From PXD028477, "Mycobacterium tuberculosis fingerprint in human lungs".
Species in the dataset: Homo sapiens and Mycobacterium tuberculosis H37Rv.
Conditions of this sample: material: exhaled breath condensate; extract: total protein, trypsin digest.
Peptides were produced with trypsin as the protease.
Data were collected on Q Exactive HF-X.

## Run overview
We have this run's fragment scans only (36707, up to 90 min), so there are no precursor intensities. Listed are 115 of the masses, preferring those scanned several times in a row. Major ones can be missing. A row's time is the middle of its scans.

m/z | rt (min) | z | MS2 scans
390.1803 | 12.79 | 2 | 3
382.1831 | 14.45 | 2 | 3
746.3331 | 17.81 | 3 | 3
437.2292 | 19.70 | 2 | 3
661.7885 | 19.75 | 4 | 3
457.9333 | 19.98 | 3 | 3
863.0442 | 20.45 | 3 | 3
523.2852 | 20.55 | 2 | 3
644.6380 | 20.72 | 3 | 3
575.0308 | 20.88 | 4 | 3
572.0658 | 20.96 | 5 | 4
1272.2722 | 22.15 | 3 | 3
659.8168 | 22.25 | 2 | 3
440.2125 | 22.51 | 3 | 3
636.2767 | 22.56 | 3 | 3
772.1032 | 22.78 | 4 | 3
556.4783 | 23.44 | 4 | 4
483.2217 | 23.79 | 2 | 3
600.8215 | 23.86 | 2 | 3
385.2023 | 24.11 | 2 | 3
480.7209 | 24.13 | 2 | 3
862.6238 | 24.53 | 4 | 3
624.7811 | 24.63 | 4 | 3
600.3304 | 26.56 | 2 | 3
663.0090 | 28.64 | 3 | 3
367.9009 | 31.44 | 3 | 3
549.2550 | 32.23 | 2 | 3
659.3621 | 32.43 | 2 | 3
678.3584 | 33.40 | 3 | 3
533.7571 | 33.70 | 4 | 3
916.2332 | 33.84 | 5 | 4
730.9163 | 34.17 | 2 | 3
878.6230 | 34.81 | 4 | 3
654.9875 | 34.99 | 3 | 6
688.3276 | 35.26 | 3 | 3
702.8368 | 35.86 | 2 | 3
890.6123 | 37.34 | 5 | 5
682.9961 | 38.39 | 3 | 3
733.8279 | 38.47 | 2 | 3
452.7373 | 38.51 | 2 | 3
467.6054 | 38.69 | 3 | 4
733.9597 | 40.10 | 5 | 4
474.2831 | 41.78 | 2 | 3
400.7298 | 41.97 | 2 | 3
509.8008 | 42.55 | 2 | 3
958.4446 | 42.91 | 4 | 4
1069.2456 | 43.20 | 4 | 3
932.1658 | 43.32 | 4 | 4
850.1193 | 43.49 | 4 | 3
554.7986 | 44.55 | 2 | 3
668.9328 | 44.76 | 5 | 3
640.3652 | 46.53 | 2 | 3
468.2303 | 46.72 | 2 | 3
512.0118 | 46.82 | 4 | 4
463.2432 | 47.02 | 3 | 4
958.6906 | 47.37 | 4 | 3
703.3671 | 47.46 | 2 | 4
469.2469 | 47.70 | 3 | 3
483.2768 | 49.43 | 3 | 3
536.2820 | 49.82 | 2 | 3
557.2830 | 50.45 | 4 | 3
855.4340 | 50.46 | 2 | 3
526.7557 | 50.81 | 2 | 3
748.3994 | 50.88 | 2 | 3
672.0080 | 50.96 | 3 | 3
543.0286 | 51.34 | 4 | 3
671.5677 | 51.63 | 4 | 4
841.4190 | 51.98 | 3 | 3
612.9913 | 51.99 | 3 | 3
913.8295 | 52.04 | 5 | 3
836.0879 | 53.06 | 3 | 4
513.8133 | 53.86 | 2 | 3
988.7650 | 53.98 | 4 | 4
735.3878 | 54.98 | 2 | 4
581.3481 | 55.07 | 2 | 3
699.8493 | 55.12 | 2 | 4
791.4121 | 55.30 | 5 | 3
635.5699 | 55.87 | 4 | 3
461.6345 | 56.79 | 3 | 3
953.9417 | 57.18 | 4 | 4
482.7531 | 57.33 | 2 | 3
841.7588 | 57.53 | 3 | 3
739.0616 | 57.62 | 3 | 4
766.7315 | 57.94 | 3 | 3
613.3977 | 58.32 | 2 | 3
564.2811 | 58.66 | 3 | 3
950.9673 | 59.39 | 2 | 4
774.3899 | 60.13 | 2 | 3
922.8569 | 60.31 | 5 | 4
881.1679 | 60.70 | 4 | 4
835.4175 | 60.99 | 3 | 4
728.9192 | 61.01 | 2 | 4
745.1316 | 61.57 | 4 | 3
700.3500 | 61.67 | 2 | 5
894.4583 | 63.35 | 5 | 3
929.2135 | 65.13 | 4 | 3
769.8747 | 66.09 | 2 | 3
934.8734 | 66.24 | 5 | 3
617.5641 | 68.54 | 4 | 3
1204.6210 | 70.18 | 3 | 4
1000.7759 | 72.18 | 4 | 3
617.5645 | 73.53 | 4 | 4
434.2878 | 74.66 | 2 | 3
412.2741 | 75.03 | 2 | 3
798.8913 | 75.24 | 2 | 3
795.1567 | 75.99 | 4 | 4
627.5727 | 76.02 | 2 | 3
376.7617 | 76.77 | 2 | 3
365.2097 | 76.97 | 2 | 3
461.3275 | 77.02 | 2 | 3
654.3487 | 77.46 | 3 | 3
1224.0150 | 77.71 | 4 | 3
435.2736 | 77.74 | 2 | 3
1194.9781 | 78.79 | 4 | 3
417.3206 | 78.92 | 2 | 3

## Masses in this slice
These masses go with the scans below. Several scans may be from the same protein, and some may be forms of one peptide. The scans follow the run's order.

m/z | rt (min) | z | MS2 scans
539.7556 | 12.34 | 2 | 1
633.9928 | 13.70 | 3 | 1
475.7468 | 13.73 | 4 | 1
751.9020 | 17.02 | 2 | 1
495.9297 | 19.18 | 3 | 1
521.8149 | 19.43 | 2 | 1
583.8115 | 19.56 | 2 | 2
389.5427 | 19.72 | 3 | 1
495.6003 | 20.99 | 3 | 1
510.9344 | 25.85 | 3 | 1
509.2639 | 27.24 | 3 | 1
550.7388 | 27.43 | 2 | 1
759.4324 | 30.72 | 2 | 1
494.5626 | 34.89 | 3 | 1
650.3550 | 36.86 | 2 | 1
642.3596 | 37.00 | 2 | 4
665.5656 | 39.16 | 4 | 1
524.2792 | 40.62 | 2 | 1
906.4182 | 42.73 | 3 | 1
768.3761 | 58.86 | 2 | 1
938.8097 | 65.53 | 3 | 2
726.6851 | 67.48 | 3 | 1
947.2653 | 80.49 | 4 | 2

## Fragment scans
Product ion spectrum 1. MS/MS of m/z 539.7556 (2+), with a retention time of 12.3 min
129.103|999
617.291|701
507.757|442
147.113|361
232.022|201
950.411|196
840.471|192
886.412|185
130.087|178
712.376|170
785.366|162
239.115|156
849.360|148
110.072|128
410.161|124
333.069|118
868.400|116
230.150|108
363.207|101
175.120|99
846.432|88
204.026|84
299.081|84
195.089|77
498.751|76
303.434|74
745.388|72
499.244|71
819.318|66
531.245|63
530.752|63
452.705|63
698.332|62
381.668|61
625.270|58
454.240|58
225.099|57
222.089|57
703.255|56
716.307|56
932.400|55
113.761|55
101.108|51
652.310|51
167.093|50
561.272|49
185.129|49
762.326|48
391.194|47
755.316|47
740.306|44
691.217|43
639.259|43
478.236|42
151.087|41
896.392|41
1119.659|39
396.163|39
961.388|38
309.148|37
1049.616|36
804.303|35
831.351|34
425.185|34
Labelled peaks: 101.108: a1; 110.072: imm H; 129.103: y1-H2O; 130.087: y1-NH3; 147.113: y1; 230.150: b2; 363.207: y3; 381.668: y6^2; 410.161: b7^2; 425.185: y7^2; 454.240: b4; 478.236: y4; 507.757: precursor-CH4SO^2; 530.752: precursor-H2O^2; 531.245: precursor-NH3^2; 561.272: y5-CH4SO; 625.270: y5; 652.310: b6-CH4SO; 698.332: y6-CH4SO; 716.307: b6; 755.316: b7-CH4SO; 762.326: y6; 785.366: y7-CH4SO; 819.318: b7; 831.351: y7-H2O; 849.360: y7; 868.400: b8-CH4SO; 886.412: y8-CH4SO; 932.400: b8; 950.411: y8
Suggested sequence: KTSHM(+15.99)DCIK - almost certain

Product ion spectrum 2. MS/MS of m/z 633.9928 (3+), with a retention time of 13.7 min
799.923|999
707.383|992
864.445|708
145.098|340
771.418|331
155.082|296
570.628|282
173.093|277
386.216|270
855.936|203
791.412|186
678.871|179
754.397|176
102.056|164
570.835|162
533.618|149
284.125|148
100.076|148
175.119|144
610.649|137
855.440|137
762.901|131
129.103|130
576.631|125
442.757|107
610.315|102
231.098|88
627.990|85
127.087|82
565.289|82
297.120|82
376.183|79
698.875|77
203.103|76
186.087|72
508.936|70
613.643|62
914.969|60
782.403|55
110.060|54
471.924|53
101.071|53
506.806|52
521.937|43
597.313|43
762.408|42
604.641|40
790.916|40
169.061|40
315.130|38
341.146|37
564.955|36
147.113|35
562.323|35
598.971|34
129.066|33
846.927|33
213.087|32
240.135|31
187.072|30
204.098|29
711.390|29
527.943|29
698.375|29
Labelled peaks: 101.071: imm Q; 102.056: imm E; 129.066: internal GA; 145.098: a2; 155.082: b2-H2O; 169.061: internal EG-H2O; 173.093: b2; 175.119: y1; 186.087: internal GQ; 187.072: internal EG; 203.103: internal TE-CO; 213.087: internal TE-H2O; 231.098: internal TE; 284.125: b3-H2O; 297.120: internal EGQ-H2O; 315.130: internal EGQ; 341.146: b4-H2O; 386.216: y7^2; 442.757: y8^2; 506.806: y9^2; 533.618: y15^3; 562.323: y10-NH3^2; 570.835: y10^2; 576.631: y16^3; 597.313: internal PGATNR; 610.315: y17^3; 610.649: y17^3 M+1; 627.990: precursor-H2O^3; 678.871: y12^2; 698.375: y13-H2O^2; 698.875: y13-NH3^2; 707.383: y13^2; 754.397: y7-NH3; 762.408: y14-H2O^2; 762.901: y14-NH3^2; 771.418: y7; 790.916: y15-H2O^2; 791.412: y15-NH3^2; 799.923: y15^2; 855.440: y16-H2O^2; 855.936: y16-NH3^2; 864.445: y16^2; 914.969: y17^2
Suggested sequence: ATEGQGSEQKIPGATNRR - almost certain

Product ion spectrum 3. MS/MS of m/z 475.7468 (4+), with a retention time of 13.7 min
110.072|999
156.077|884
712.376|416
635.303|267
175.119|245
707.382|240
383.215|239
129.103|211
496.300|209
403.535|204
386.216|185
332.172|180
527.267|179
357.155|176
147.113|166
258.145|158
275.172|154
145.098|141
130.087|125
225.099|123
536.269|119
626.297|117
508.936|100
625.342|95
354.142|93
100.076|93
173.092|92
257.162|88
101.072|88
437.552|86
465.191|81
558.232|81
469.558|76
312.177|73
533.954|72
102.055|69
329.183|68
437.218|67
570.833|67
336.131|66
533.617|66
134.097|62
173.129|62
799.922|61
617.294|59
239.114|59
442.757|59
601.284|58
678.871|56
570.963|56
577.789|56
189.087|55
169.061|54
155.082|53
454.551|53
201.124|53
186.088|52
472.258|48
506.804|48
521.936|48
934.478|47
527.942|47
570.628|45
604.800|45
The same neutral mass as scan 2, in a different charge state and at about the same time. Recurring here: that scan's y7^2, y8^2, y9^2, y10^2, y12^2, y13^2, y15^2 and y15^3.
Labelled peaks: 101.072: imm Q; 102.055: imm E; 145.098: a2; 155.082: b2-H2O; 173.092: b2; 175.119: y1; 386.216: y7^2; 442.757: y8^2; 506.804: y9^2; 533.617: y15^3; 533.954: y15^3 M+1; 570.833: y10^2; 604.800: b12-H2O^2; 678.871: y12^2; 707.382: y13^2; 799.922: y15^2
Suggested sequence: ATEGQGSEQKIPGATNRR - almost certain

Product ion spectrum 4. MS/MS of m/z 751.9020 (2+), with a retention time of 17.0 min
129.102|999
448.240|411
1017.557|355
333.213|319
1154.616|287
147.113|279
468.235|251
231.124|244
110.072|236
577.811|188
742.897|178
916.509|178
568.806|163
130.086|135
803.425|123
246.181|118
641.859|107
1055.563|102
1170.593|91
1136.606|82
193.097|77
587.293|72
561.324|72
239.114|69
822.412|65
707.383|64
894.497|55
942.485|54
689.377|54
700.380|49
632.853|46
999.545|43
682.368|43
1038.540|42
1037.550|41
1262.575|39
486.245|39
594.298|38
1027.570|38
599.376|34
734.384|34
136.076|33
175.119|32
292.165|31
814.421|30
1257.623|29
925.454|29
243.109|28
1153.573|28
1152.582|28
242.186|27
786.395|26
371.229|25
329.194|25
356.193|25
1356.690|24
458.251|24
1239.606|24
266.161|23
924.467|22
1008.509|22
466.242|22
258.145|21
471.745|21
Labelled peaks: 110.072: imm H; 129.102: y1-H2O; 130.086: y1-NH3; 136.076: imm Y; 147.113: y1; 193.097: a2; 239.114: internal HT; 243.109: internal NQ; 246.181: y2; 266.161: internal KH; 292.165: internal YK; 333.213: y3; 356.193: internal LNQ; 448.240: y4; 458.251: a4; 466.242: internal HTLN; 468.235: b4-H2O; 471.745: b8^2; 486.245: b4; 561.324: y5; 568.806: y10-H2O^2; 577.811: y10^2; 587.293: b5; 632.853: y11-H2O^2; 641.859: y11^2; 682.368: b6-H2O; 689.377: y6; 700.380: b6; 742.897: precursor-H2O^2; 786.395: y7-NH3; 803.425: y7; 814.421: b7; 916.509: y8; 924.467: b8-H2O; 925.454: b8-NH3; 942.485: b8; 999.545: y9-H2O; 1017.557: y9; 1027.570: a9; 1037.550: b9-H2O; 1038.540: b9-NH3; 1055.563: b9; 1136.606: y10-H2O; 1152.582: b10-H2O; 1153.573: b10-NH3; 1154.616: y10; 1170.593: b10; 1239.606: b11-H2O; 1257.623: b11; 1356.690: b12
Suggested sequence: GYKHTLNQIDSVK - almost certain

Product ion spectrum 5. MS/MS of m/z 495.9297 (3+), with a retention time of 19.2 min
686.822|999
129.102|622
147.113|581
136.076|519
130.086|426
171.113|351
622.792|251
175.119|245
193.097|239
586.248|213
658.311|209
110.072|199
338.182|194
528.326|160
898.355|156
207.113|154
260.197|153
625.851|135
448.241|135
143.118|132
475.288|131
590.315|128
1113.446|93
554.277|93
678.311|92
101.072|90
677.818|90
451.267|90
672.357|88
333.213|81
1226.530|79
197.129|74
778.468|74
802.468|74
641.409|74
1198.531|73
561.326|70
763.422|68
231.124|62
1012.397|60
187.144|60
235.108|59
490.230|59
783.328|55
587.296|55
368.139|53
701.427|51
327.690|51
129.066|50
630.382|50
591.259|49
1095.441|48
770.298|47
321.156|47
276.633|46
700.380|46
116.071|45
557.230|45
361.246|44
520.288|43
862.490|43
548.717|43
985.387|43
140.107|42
Labelled peaks: 101.072: imm Q; 110.072: imm H; 129.102: y1-H2O; 130.086: y1-NH3; 136.076: imm Y; 147.113: y1; 193.097: a2; 333.213: y3; 448.241: y4; 561.326: y5; 587.296: b5; 672.357: y6-NH3; 700.380: b6
Suggested sequence: GYKHTLN(-17.03)QIDSVK - about even; else GYKHTLNQ(-17.03)IDSVK - less likely

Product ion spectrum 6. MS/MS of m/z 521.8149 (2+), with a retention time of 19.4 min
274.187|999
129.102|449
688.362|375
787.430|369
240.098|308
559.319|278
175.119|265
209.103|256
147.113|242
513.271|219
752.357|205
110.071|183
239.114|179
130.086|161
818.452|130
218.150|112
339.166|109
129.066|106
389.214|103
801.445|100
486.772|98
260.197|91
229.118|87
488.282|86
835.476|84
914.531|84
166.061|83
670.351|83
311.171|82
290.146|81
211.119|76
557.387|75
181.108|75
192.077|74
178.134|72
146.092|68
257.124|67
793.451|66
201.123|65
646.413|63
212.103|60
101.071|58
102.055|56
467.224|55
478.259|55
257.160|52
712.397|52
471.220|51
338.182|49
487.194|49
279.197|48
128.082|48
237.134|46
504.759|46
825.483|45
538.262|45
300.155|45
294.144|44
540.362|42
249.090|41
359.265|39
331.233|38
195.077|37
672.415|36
Labelled peaks: 102.055: imm E; 129.102: y1-H2O; 130.086: y1-NH3; 147.113: y1; 201.123: y2-NH3; 218.150: y2; 331.233: y3; 712.397: b6; 801.445: y7; 825.483: b7; 914.531: y8
Suggested sequence: KLNNELLAK - highly likely

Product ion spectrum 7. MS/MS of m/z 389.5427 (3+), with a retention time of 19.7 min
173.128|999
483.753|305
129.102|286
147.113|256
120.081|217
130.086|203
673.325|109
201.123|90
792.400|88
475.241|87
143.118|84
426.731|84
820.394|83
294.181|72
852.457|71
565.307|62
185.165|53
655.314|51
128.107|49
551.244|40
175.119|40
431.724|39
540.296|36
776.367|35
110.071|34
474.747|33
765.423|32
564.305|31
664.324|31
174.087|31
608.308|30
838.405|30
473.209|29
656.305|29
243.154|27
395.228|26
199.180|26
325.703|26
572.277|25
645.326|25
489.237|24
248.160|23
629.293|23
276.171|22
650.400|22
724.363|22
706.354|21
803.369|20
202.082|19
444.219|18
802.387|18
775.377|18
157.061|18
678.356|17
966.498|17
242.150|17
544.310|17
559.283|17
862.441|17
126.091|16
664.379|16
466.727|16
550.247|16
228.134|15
Labelled peaks: 120.081: imm F; 129.102: y1-H2O; 130.086: y1-NH3; 147.113: y1; 173.128: a2; 174.087: internal NS-CO; 201.123: b2; 202.082: internal NS; 228.134: internal LN; 276.171: y2-H2O; 294.181: y2; 325.703: y5^2; 395.228: y3; 426.731: y7^2; 473.209: internal NSDR; 474.747: y8-H2O^2; 475.241: y8-NH3^2; 483.753: y8^2; 540.296: y9^2; 645.326: a6; 650.400: y5; 655.314: b6-H2O; 656.305: b6-NH3; 673.325: b6; 765.423: y6; 852.457: y7; 966.498: y8
Suggested sequence: SLNSDRVTFK - almost certain

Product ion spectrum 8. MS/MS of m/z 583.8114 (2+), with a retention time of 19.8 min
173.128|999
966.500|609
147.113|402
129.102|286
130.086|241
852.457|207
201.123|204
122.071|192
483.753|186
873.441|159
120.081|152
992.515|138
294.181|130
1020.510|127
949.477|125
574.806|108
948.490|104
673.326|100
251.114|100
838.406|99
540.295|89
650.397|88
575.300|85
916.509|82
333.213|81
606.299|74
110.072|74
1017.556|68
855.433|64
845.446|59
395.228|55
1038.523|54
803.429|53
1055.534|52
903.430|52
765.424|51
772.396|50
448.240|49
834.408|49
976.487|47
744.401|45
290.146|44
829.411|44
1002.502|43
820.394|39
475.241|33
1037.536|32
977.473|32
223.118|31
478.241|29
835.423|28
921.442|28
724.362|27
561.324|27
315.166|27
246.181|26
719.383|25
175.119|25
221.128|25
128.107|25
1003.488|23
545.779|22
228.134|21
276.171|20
The same neutral mass as scan 7, in a different charge state and at about the same time. Shared peaks include that scan's y2, y3, y5, y6, y7, y8, y8^2 and y9^2.
Labelled peaks: 120.081: imm F; 129.102: y1-H2O; 130.086: y1-NH3; 147.113: y1; 173.128: a2; 201.123: b2; 228.134: internal LN; 276.171: y2-H2O; 294.181: y2; 315.166: b3; 395.228: y3; 475.241: y8-NH3^2; 483.753: y8^2; 540.295: y9^2; 574.806: precursor-H2O^2; 575.300: precursor-NH3^2; 650.397: y5; 673.326: b6; 744.401: a7; 765.424: y6; 772.396: b7; 835.423: y7-NH3; 845.446: a8; 852.457: y7; 855.433: b8-H2O; 873.441: b8; 948.490: y8-H2O; 949.477: y8-NH3; 966.500: y8; 992.515: a9; 1002.502: b9-H2O; 1003.488: b9-NH3; 1020.510: b9
Suggested sequence: SLNSDRVTFK - almost certain

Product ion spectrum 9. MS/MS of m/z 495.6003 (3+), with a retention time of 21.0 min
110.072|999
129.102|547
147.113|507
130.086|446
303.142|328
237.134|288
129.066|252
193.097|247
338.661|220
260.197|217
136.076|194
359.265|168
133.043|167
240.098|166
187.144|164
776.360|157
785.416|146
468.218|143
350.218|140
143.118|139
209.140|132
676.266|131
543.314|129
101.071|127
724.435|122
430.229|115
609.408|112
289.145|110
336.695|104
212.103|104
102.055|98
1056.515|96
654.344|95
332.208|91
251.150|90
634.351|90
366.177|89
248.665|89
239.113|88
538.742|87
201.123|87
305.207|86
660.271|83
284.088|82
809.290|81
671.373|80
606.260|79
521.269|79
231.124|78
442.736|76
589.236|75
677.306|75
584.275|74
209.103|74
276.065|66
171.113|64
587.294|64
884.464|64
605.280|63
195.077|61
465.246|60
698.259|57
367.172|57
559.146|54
Compared with scan 4, this peptide measures about 18.01 Da lighter. The peaks in common include that scan's b5 and y1. Moved by the same mass: that scan's y4 to 430.229, y5 to 543.314, y6 to 671.373, y7 to 785.416.
Labelled peaks: 101.071: imm Q; 110.072: imm H; 129.102: y1-H2O; 130.086: y1-NH3; 136.076: imm Y; 147.113: y1; 193.097: a2; 430.229: y4; 543.314: y5; 587.294: b5; 654.344: y6-NH3; 671.373: y6; 785.416: y7
Suggested sequence: GYKHTLNQID(-18.01)SVK - about even; else GYKHTLNQIDS(-18.01)VK - less likely

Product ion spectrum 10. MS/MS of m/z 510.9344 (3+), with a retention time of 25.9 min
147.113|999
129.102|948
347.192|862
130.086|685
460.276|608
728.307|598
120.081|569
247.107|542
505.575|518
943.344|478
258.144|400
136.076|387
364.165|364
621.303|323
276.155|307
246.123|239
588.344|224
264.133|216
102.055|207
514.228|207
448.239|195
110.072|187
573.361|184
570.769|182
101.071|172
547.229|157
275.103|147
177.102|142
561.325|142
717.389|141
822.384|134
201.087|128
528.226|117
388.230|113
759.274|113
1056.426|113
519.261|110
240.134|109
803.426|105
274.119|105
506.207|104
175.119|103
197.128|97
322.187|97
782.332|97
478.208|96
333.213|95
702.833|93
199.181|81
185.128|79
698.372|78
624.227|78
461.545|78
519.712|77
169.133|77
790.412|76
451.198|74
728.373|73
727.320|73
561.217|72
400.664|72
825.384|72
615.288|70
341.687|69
Labelled peaks: 101.071: imm Q; 110.072: imm H; 129.102: y1-H2O; 130.086: y1-NH3; 136.076: imm Y; 147.113: y1; 333.213: y3; 448.239: y4; 561.325: y5; 615.288: b5; 728.373: b6; 803.426: y7; 825.384: b7-NH3
Suggested sequence: (+27.99)-GYKHTLNQIDSVK - about even; else GYK(+27.99)HTLNQIDSVK - about even; else GYKHT(+27.99)LNQIDSVK - less likely

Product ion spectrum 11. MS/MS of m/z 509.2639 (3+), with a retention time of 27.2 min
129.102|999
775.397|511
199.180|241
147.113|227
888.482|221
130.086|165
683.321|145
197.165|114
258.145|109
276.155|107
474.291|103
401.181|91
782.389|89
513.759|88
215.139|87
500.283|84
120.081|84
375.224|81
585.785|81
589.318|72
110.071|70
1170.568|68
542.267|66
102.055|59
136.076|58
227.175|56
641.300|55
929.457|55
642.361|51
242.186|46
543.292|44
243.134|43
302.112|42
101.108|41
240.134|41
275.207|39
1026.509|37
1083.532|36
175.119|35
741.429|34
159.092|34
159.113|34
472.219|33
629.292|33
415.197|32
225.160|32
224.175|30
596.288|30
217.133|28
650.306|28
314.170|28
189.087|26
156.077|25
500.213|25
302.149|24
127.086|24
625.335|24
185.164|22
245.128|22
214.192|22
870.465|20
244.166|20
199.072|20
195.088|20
Labelled peaks: 101.108: imm K; 102.055: imm E; 120.081: imm F; 129.102: y1-H2O; 130.086: y1-NH3; 147.113: y1; 199.180: a2; 227.175: b2; 275.207: y2; 302.149: internal GPF; 513.759: y8^2; 542.267: y9^2; 585.785: y10^2; 596.288: y4; 641.300: y11-H2O^2; 650.306: y11^2; 683.321: y5; 782.389: y6; 929.457: y7; 1026.509: y8; 1083.532: y9; 1170.568: y10
Suggested sequence: ILESGPFVSC(+119.00)VKK - highly likely

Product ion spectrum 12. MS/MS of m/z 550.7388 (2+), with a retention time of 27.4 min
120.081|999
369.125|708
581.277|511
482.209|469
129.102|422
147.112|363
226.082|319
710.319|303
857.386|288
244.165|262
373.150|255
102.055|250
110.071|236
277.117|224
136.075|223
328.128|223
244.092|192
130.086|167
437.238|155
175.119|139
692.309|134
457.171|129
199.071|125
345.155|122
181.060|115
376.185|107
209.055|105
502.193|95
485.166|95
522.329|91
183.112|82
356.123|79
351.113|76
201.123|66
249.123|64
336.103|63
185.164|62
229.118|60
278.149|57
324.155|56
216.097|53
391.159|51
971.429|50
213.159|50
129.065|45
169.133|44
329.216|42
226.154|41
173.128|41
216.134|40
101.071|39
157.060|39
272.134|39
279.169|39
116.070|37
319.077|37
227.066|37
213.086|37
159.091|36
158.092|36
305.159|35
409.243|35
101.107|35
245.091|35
Labelled peaks: 101.107: imm K; 102.055: a1; 120.081: imm F; 129.102: y1-H2O; 130.086: y1-NH3; 147.112: y1; 185.164: internal VL-CO; 201.123: internal EV-CO; 213.159: internal VL; 216.097: a2; 226.082: b2-H2O; 227.066: b2-NH3; 229.118: internal EV; 244.092: b2; 249.123: internal FE-CO; 277.117: internal FE; 336.103: internal LC(+119.00); 351.113: y2-H2O; 369.125: y2; 373.150: b3-H2O; 376.185: internal FEV; 391.159: b3; 482.209: y3; 502.193: b4-H2O; 581.277: y4; 692.309: y5-H2O; 710.319: y5; 857.386: y6; 971.429: y7
Suggested sequence: ENFEVLC(+119.00)K - highly likely

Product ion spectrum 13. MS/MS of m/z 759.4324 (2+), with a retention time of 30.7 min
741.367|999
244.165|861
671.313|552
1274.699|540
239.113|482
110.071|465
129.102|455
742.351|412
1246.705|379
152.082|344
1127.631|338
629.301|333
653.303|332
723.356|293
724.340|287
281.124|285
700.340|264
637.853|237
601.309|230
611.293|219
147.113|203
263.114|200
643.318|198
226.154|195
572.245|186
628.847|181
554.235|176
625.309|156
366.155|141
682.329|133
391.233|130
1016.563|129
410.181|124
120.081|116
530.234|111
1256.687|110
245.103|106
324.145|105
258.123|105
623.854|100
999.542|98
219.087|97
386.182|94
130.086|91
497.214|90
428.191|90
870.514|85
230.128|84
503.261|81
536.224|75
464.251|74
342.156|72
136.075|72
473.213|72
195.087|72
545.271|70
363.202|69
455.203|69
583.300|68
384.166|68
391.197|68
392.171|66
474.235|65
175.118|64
Labelled peaks: 120.081: imm F; 129.102: y1-H2O; 130.086: y1-NH3; 147.113: y1; 226.154: y2-H2O; 230.128: a2; 244.165: y2; 258.123: b2; 391.233: y3; 628.847: b11-H2O^2; 637.853: b11^2; 999.542: b9; 1127.631: b10; 1246.705: a11; 1256.687: b11-H2O; 1274.699: b11
Suggested sequence: AWSVARLSQKFPK - highly likely

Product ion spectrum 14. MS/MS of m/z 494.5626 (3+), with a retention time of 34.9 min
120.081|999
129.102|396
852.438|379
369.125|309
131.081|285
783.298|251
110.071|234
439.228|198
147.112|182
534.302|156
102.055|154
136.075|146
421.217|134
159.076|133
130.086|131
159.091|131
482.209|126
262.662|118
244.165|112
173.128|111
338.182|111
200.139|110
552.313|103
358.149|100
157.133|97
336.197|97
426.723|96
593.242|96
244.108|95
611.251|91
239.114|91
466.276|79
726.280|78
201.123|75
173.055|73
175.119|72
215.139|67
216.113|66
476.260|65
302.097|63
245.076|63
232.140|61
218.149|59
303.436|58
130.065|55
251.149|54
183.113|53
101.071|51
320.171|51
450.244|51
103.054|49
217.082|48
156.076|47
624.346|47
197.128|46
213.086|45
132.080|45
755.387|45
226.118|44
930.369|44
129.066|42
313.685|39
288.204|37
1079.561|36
Labelled peaks: 102.055: imm E; 110.071: imm H; 120.081: imm F; 129.102: y1-H2O; 130.086: y1-NH3; 147.112: y1; 173.055: internal GD; 173.128: a2; 183.113: b2-H2O; 197.128: internal TL-H2O; 201.123: b2; 215.139: internal TL; 217.082: internal DE-CO; 239.114: internal HT; 245.076: internal DE; 251.149: internal LH; 302.097: internal GDE; 320.171: b3-H2O; 338.182: b3; 369.125: y2; 421.217: b4-H2O; 439.228: b4; 482.209: y3; 534.302: b5-H2O; 552.313: b5; 593.242: y4-H2O; 611.251: y4; 726.280: y5; 783.298: y6; 930.369: y7
Suggested sequence: SLHTLFGDELC(+119.00)K - highly likely

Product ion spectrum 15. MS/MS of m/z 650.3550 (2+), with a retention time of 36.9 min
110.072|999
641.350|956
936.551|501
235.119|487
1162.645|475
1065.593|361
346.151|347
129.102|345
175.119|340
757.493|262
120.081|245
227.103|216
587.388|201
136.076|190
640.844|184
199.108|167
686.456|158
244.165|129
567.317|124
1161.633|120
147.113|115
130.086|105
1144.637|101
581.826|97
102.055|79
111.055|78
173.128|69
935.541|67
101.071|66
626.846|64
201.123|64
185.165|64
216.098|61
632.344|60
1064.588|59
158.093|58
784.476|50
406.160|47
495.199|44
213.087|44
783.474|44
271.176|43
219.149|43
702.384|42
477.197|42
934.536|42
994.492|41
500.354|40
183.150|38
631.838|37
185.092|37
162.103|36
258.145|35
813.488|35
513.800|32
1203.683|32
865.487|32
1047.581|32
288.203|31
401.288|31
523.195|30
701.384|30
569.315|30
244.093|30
Labelled peaks: no assignments
Suggested sequence: unknown

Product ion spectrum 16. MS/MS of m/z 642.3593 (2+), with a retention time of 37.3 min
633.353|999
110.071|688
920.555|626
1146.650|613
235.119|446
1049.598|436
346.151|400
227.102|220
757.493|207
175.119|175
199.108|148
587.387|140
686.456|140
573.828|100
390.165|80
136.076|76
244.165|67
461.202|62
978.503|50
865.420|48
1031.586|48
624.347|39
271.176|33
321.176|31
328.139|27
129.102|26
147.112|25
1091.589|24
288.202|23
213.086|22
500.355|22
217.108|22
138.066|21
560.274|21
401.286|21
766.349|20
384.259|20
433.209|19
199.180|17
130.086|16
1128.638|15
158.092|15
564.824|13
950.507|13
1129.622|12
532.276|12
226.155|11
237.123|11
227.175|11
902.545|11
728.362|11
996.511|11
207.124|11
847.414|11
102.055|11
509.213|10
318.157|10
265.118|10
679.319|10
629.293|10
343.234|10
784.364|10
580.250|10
Labelled peaks: 102.055: imm E; 110.071: imm H; 136.076: imm Y; 158.092: y1-NH3; 175.119: y1; 199.108: internal PE-CO; 199.180: internal LL-CO; 207.124: a2; 217.108: b2-H2O; 227.102: internal PE; 227.175: internal LL; 235.119: b2; 271.176: y2-NH3; 288.202: y2; 346.151: b3-H2O; 384.259: y3-NH3; 390.165: internal PEY; 401.286: y3; 433.209: b8-H2O^2; 461.202: internal PEYA; 500.355: y4; 509.213: b4-H2O; 560.274: internal PEYAV; 564.824: y10-H2O^2; 573.828: y10^2; 580.250: b5-H2O; 587.387: y5; 633.353: precursor-H2O^2; 679.319: b6-H2O; 686.456: y6; 757.493: y7; 766.349: b7-H2O; 784.364: b7; 865.420: b8-H2O; 902.545: y8-H2O; 920.555: y8; 978.503: b9-H2O; 996.511: b9; 1031.586: y9-H2O; 1049.598: y9; 1091.589: b10-H2O; 1128.638: y10-H2O; 1129.622: y10-NH3; 1146.650: y10
Suggested sequence: HPEYAVSVLLR - almost certain

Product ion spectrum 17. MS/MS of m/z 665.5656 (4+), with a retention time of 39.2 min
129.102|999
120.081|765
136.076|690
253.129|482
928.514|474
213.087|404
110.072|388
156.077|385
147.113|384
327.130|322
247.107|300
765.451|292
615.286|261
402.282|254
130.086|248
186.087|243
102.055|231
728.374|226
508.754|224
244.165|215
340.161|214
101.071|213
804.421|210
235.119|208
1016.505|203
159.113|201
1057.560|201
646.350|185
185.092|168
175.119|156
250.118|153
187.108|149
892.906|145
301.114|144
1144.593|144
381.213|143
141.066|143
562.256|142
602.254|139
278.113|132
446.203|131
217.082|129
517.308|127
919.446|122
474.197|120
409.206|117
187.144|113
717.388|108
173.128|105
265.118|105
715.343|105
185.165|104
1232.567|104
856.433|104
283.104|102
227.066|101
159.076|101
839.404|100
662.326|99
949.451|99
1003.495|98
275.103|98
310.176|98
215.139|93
Labelled peaks: 101.071: a1; 102.055: imm E; 120.081: imm F; 129.102: y1-H2O; 130.086: y1-NH3; 147.113: y1; 227.066: b2-NH3; 283.104: b3-H2O; 301.114: b3; 402.282: y3; 508.754: y9^2; 517.308: y4; 646.350: y5; 717.388: y6; 804.421: y7; 892.906: y16^2; 919.446: y8; 949.451: y17^2; 1016.505: y9
Suggested sequence: QDGQFSVLFTKCDSSPDSAEDVRK - highly likely

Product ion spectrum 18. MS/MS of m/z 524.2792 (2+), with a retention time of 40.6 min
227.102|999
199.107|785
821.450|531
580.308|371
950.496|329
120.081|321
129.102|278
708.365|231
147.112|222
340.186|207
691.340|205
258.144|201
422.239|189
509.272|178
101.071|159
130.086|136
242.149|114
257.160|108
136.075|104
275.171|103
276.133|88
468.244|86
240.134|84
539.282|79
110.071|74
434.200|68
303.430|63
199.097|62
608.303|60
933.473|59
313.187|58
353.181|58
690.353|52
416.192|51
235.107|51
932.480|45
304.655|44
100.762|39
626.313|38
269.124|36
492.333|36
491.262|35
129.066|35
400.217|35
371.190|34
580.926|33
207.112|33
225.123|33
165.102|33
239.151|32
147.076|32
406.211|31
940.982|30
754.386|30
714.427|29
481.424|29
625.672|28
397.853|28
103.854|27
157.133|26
Labelled peaks: 101.071: imm Q; 120.081: imm F; 129.102: y1-H2O; 130.086: y1-NH3; 147.112: y1; 199.107: a2; 207.112: internal SF-CO; 227.102: b2; 235.107: internal SF; 242.149: internal LQ; 257.160: y2-H2O; 258.144: y2-NH3; 275.171: y2; 276.133: internal FQ; 313.187: internal LQA; 340.186: b3; 353.181: internal ELQ-H2O; 371.190: internal ELQ; 400.217: internal LQAS; 422.239: y3; 434.200: internal QASF; 468.244: b4; 491.262: y4-H2O; 509.272: y4; 539.282: b5; 580.308: y5; 608.303: b6-H2O; 626.313: b6; 690.353: y6-H2O; 691.340: y6-NH3; 708.365: y6; 821.450: y7; 932.480: y8-H2O; 933.473: y8-NH3; 950.496: y8
Suggested sequence: PELQASFQK - almost certain

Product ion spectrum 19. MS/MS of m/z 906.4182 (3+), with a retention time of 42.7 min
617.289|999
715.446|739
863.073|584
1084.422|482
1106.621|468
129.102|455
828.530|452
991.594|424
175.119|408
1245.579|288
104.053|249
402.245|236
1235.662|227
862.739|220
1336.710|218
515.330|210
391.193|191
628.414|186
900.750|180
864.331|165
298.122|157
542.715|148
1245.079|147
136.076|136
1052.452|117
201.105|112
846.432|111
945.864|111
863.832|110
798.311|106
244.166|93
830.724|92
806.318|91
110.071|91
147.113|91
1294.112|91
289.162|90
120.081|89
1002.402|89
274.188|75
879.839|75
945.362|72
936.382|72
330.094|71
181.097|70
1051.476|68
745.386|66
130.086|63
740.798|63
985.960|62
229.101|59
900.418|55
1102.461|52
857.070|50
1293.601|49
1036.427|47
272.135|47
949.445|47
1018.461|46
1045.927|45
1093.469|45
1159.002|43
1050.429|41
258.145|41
Labelled peaks: 104.053: imm M; 136.076: imm Y; 175.119: y1; 272.135: y2-NH3; 289.162: y2; 402.245: y3; 515.330: y4; 628.414: y5; 715.446: y6; 806.318: b14^2; 828.530: y7; 863.832: b15^2; 864.331: b15^2 M+1; 900.418: precursor-H2O^3; 900.750: precursor-NH3^3; 945.362: b16^2; 945.864: b16^2 M+1; 991.594: y8; 1106.621: y9; 1235.662: y10; 1336.710: y11
Suggested sequence: CCTKPESERM(+15.99)PCTEDYLSLILNR - more likely than not; else CCTKP(+15.99)ESERMPCTEDYLSLILNR - less likely; else CCTKPESERMP(+15.99)CTEDYLSLILNR - less likely

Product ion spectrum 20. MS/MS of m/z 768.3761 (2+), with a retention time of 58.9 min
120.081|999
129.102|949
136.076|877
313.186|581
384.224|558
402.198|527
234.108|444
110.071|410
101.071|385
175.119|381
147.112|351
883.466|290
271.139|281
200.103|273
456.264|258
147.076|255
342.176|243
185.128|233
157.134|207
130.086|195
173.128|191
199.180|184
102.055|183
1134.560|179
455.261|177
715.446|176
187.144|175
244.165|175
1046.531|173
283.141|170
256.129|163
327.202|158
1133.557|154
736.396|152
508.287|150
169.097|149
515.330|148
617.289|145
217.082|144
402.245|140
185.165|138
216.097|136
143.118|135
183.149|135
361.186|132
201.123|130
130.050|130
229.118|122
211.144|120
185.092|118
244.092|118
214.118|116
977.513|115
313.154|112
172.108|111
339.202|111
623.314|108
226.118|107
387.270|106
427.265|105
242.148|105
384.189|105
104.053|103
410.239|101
Labelled peaks: 101.071: imm Q; 120.081: imm F; 129.102: a2; 130.050: y1-NH3; 147.076: y1; 216.097: y2-H2O; 217.082: y2-NH3; 234.108: y2; 256.129: internal PAS; 283.141: internal PGQ; 384.189: y4-H2O; 384.224: b4; 402.198: y4; 1134.560: b11
Suggested sequence: VGLNFSPGQSFPASQ - more likely than not

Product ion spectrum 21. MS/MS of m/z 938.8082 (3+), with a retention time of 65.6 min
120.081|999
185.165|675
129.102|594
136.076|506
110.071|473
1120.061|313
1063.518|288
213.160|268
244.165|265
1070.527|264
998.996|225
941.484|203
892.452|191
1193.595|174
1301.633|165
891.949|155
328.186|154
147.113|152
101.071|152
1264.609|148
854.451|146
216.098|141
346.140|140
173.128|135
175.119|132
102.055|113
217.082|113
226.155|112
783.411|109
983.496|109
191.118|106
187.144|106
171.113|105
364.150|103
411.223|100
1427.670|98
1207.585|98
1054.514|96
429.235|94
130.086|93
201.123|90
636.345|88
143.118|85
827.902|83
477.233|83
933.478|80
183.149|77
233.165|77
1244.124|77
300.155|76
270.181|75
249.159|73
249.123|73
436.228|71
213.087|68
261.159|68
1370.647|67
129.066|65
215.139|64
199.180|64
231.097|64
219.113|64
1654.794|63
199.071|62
Labelled peaks: 102.055: imm E; 110.071: imm H; 120.081: imm F; 136.076: imm Y; 173.128: internal SI-CO; 175.119: y1; 185.165: a2; 191.118: internal AF-CO; 199.071: internal DT-H2O; 201.123: internal SI; 213.160: b2; 217.082: internal DT; 219.113: internal AF; 233.165: internal FL-CO; 249.123: internal TF; 261.159: internal FL; 328.186: b3; 346.140: internal DTF-H2O; 364.150: internal DTF; 411.223: b4-H2O; 429.235: b4; 436.228: y3; 477.233: internal DTFL; 636.345: y5; 783.411: y6; 827.902: y13^2; 854.451: y7; 891.949: y14^2; 892.452: y14^2 M+1; 941.484: y15^2; 983.496: y8; 998.996: y16^2; 1054.514: y17-H2O^2; 1063.518: y17^2; 1070.527: y9; 1120.061: y18^2; 1193.595: y19^2; 1244.124: y20^2; 1264.609: y10; 1301.633: y21^2; 1427.670: y11; 1654.794: y13
Suggested sequence: LVDTFLEDVKNLYH(+57.02)SEAFSINFR - more likely than not

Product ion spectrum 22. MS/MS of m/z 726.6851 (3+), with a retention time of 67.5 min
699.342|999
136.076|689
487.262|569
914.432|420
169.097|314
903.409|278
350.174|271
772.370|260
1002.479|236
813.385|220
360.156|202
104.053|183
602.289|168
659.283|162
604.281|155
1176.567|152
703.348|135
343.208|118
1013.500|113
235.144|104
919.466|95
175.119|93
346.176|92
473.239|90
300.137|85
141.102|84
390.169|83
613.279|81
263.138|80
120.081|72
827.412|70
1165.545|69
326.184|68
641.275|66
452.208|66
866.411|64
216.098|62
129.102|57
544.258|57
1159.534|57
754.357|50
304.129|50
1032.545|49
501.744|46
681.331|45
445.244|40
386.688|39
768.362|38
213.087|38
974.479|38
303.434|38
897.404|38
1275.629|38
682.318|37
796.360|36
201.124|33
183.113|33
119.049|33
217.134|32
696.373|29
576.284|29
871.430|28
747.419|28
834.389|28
Labelled peaks: 104.053: imm M; 120.081: imm F; 136.076: imm Y; 141.102: a2; 169.097: b2; 175.119: y1; 183.113: internal VT-H2O; 201.124: internal VT; 213.087: internal PD; 216.098: internal TN; 235.144: internal VY-CO; 263.138: internal VY; 300.137: b3; 326.184: y3-NH3; 343.208: y3; 350.174: y7^2; 360.156: internal PFD; 473.239: internal PFDL; 487.262: y5; 544.258: b5; 602.289: y6; 604.281: internal PFDLM; 641.275: b6-H2O; 659.283: b6; 681.331: y7-H2O; 682.318: y7-NH3; 699.342: y7; 703.348: internal PFDLMV; 754.357: b7-H2O; 772.370: b7; 796.360: y8-NH3; 813.385: y8; 897.404: y9-NH3; 903.409: b8; 914.432: y9; 974.479: a9; 1002.479: b9; 1013.500: y10; 1159.534: y11-NH3; 1165.545: b10; 1176.567: y11; 1275.629: y12
Suggested sequence: PAMPFDLMVYVTNPDGSPAR - almost certain

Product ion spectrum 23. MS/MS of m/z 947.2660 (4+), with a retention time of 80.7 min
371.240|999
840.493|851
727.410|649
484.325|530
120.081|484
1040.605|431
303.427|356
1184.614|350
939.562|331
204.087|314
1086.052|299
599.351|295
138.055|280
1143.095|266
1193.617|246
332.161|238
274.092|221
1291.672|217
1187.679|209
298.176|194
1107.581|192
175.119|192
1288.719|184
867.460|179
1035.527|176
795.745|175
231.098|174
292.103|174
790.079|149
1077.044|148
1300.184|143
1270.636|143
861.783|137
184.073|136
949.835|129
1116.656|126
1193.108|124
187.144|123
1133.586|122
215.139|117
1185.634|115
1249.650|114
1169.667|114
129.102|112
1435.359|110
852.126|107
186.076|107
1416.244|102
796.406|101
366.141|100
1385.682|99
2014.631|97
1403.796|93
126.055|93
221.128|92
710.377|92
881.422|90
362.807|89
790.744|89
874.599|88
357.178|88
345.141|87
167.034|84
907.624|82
Labelled peaks: 120.081: imm F; 175.119: y1; 187.144: internal TL-CO; 215.139: internal TL; 231.098: b2; 345.141: internal TNE; 357.178: internal LQD; 371.240: y3; 484.325: y4; 599.351: y5; 710.377: y6-NH3; 727.410: y6; 795.745: b21^3; 840.493: y7; 881.422: b8; 939.562: y8; 949.835: b25^3; 1035.527: b18^2; 1040.605: y9; 1077.044: b19-H2O^2; 1086.052: b19^2; 1107.581: b10; 1133.586: b20-H2O^2; 1169.667: y10-H2O; 1184.614: b21-NH3^2; 1187.679: y10; 1193.108: b21^2; 1193.617: b21^2 M+1; 1249.650: b22^2; 1270.636: b11; 1288.719: y11; 1291.672: b23-NH3^2; 1300.184: b23^2
Suggested sequence: TEVSNNHVLIYLDKVTNETLTLTFTVLQDIPVR - almost certain

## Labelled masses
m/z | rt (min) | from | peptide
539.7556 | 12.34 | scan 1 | KTSHM(+15.99)DCIK
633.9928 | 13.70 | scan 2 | ATEGQGSEQKIPGATNRR
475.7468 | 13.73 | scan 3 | ATEGQGSEQKIPGATNRR
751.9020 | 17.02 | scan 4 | GYKHTLNQIDSVK
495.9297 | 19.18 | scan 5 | GYKHTLN(-17.03)QIDSVK (only a guess)
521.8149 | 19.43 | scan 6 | KLNNELLAK
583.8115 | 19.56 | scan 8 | SLNSDRVTFK
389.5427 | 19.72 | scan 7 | SLNSDRVTFK
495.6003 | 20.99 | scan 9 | GYKHTLNQID(-18.01)SVK (site uncertain)
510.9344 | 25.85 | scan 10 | (+27.99)-GYKHTLNQIDSVK (site uncertain)
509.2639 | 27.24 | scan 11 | ILESGPFVSC(+119.00)VKK
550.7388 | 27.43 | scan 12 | ENFEVLC(+119.00)K
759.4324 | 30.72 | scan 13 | AWSVARLSQKFPK
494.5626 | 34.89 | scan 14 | SLHTLFGDELC(+119.00)K
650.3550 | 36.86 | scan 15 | unknown
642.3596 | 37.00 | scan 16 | HPEYAVSVLLR
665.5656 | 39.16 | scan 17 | QDGQFSVLFTKCDSSPDSAEDVRK
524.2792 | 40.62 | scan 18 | PELQASFQK
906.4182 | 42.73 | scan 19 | CCTKPESERM(+15.99)PCTEDYLSLILNR (site uncertain)
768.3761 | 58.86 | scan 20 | VGLNFSPGQSFPASQ (uncertain)
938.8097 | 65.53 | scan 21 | LVDTFLEDVKNLYH(+57.02)SEAFSINFR (uncertain)
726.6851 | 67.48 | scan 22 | PAMPFDLMVYVTNPDGSPAR
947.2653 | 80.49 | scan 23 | TEVSNNHVLIYLDKVTNETLTLTFTVLQDIPVR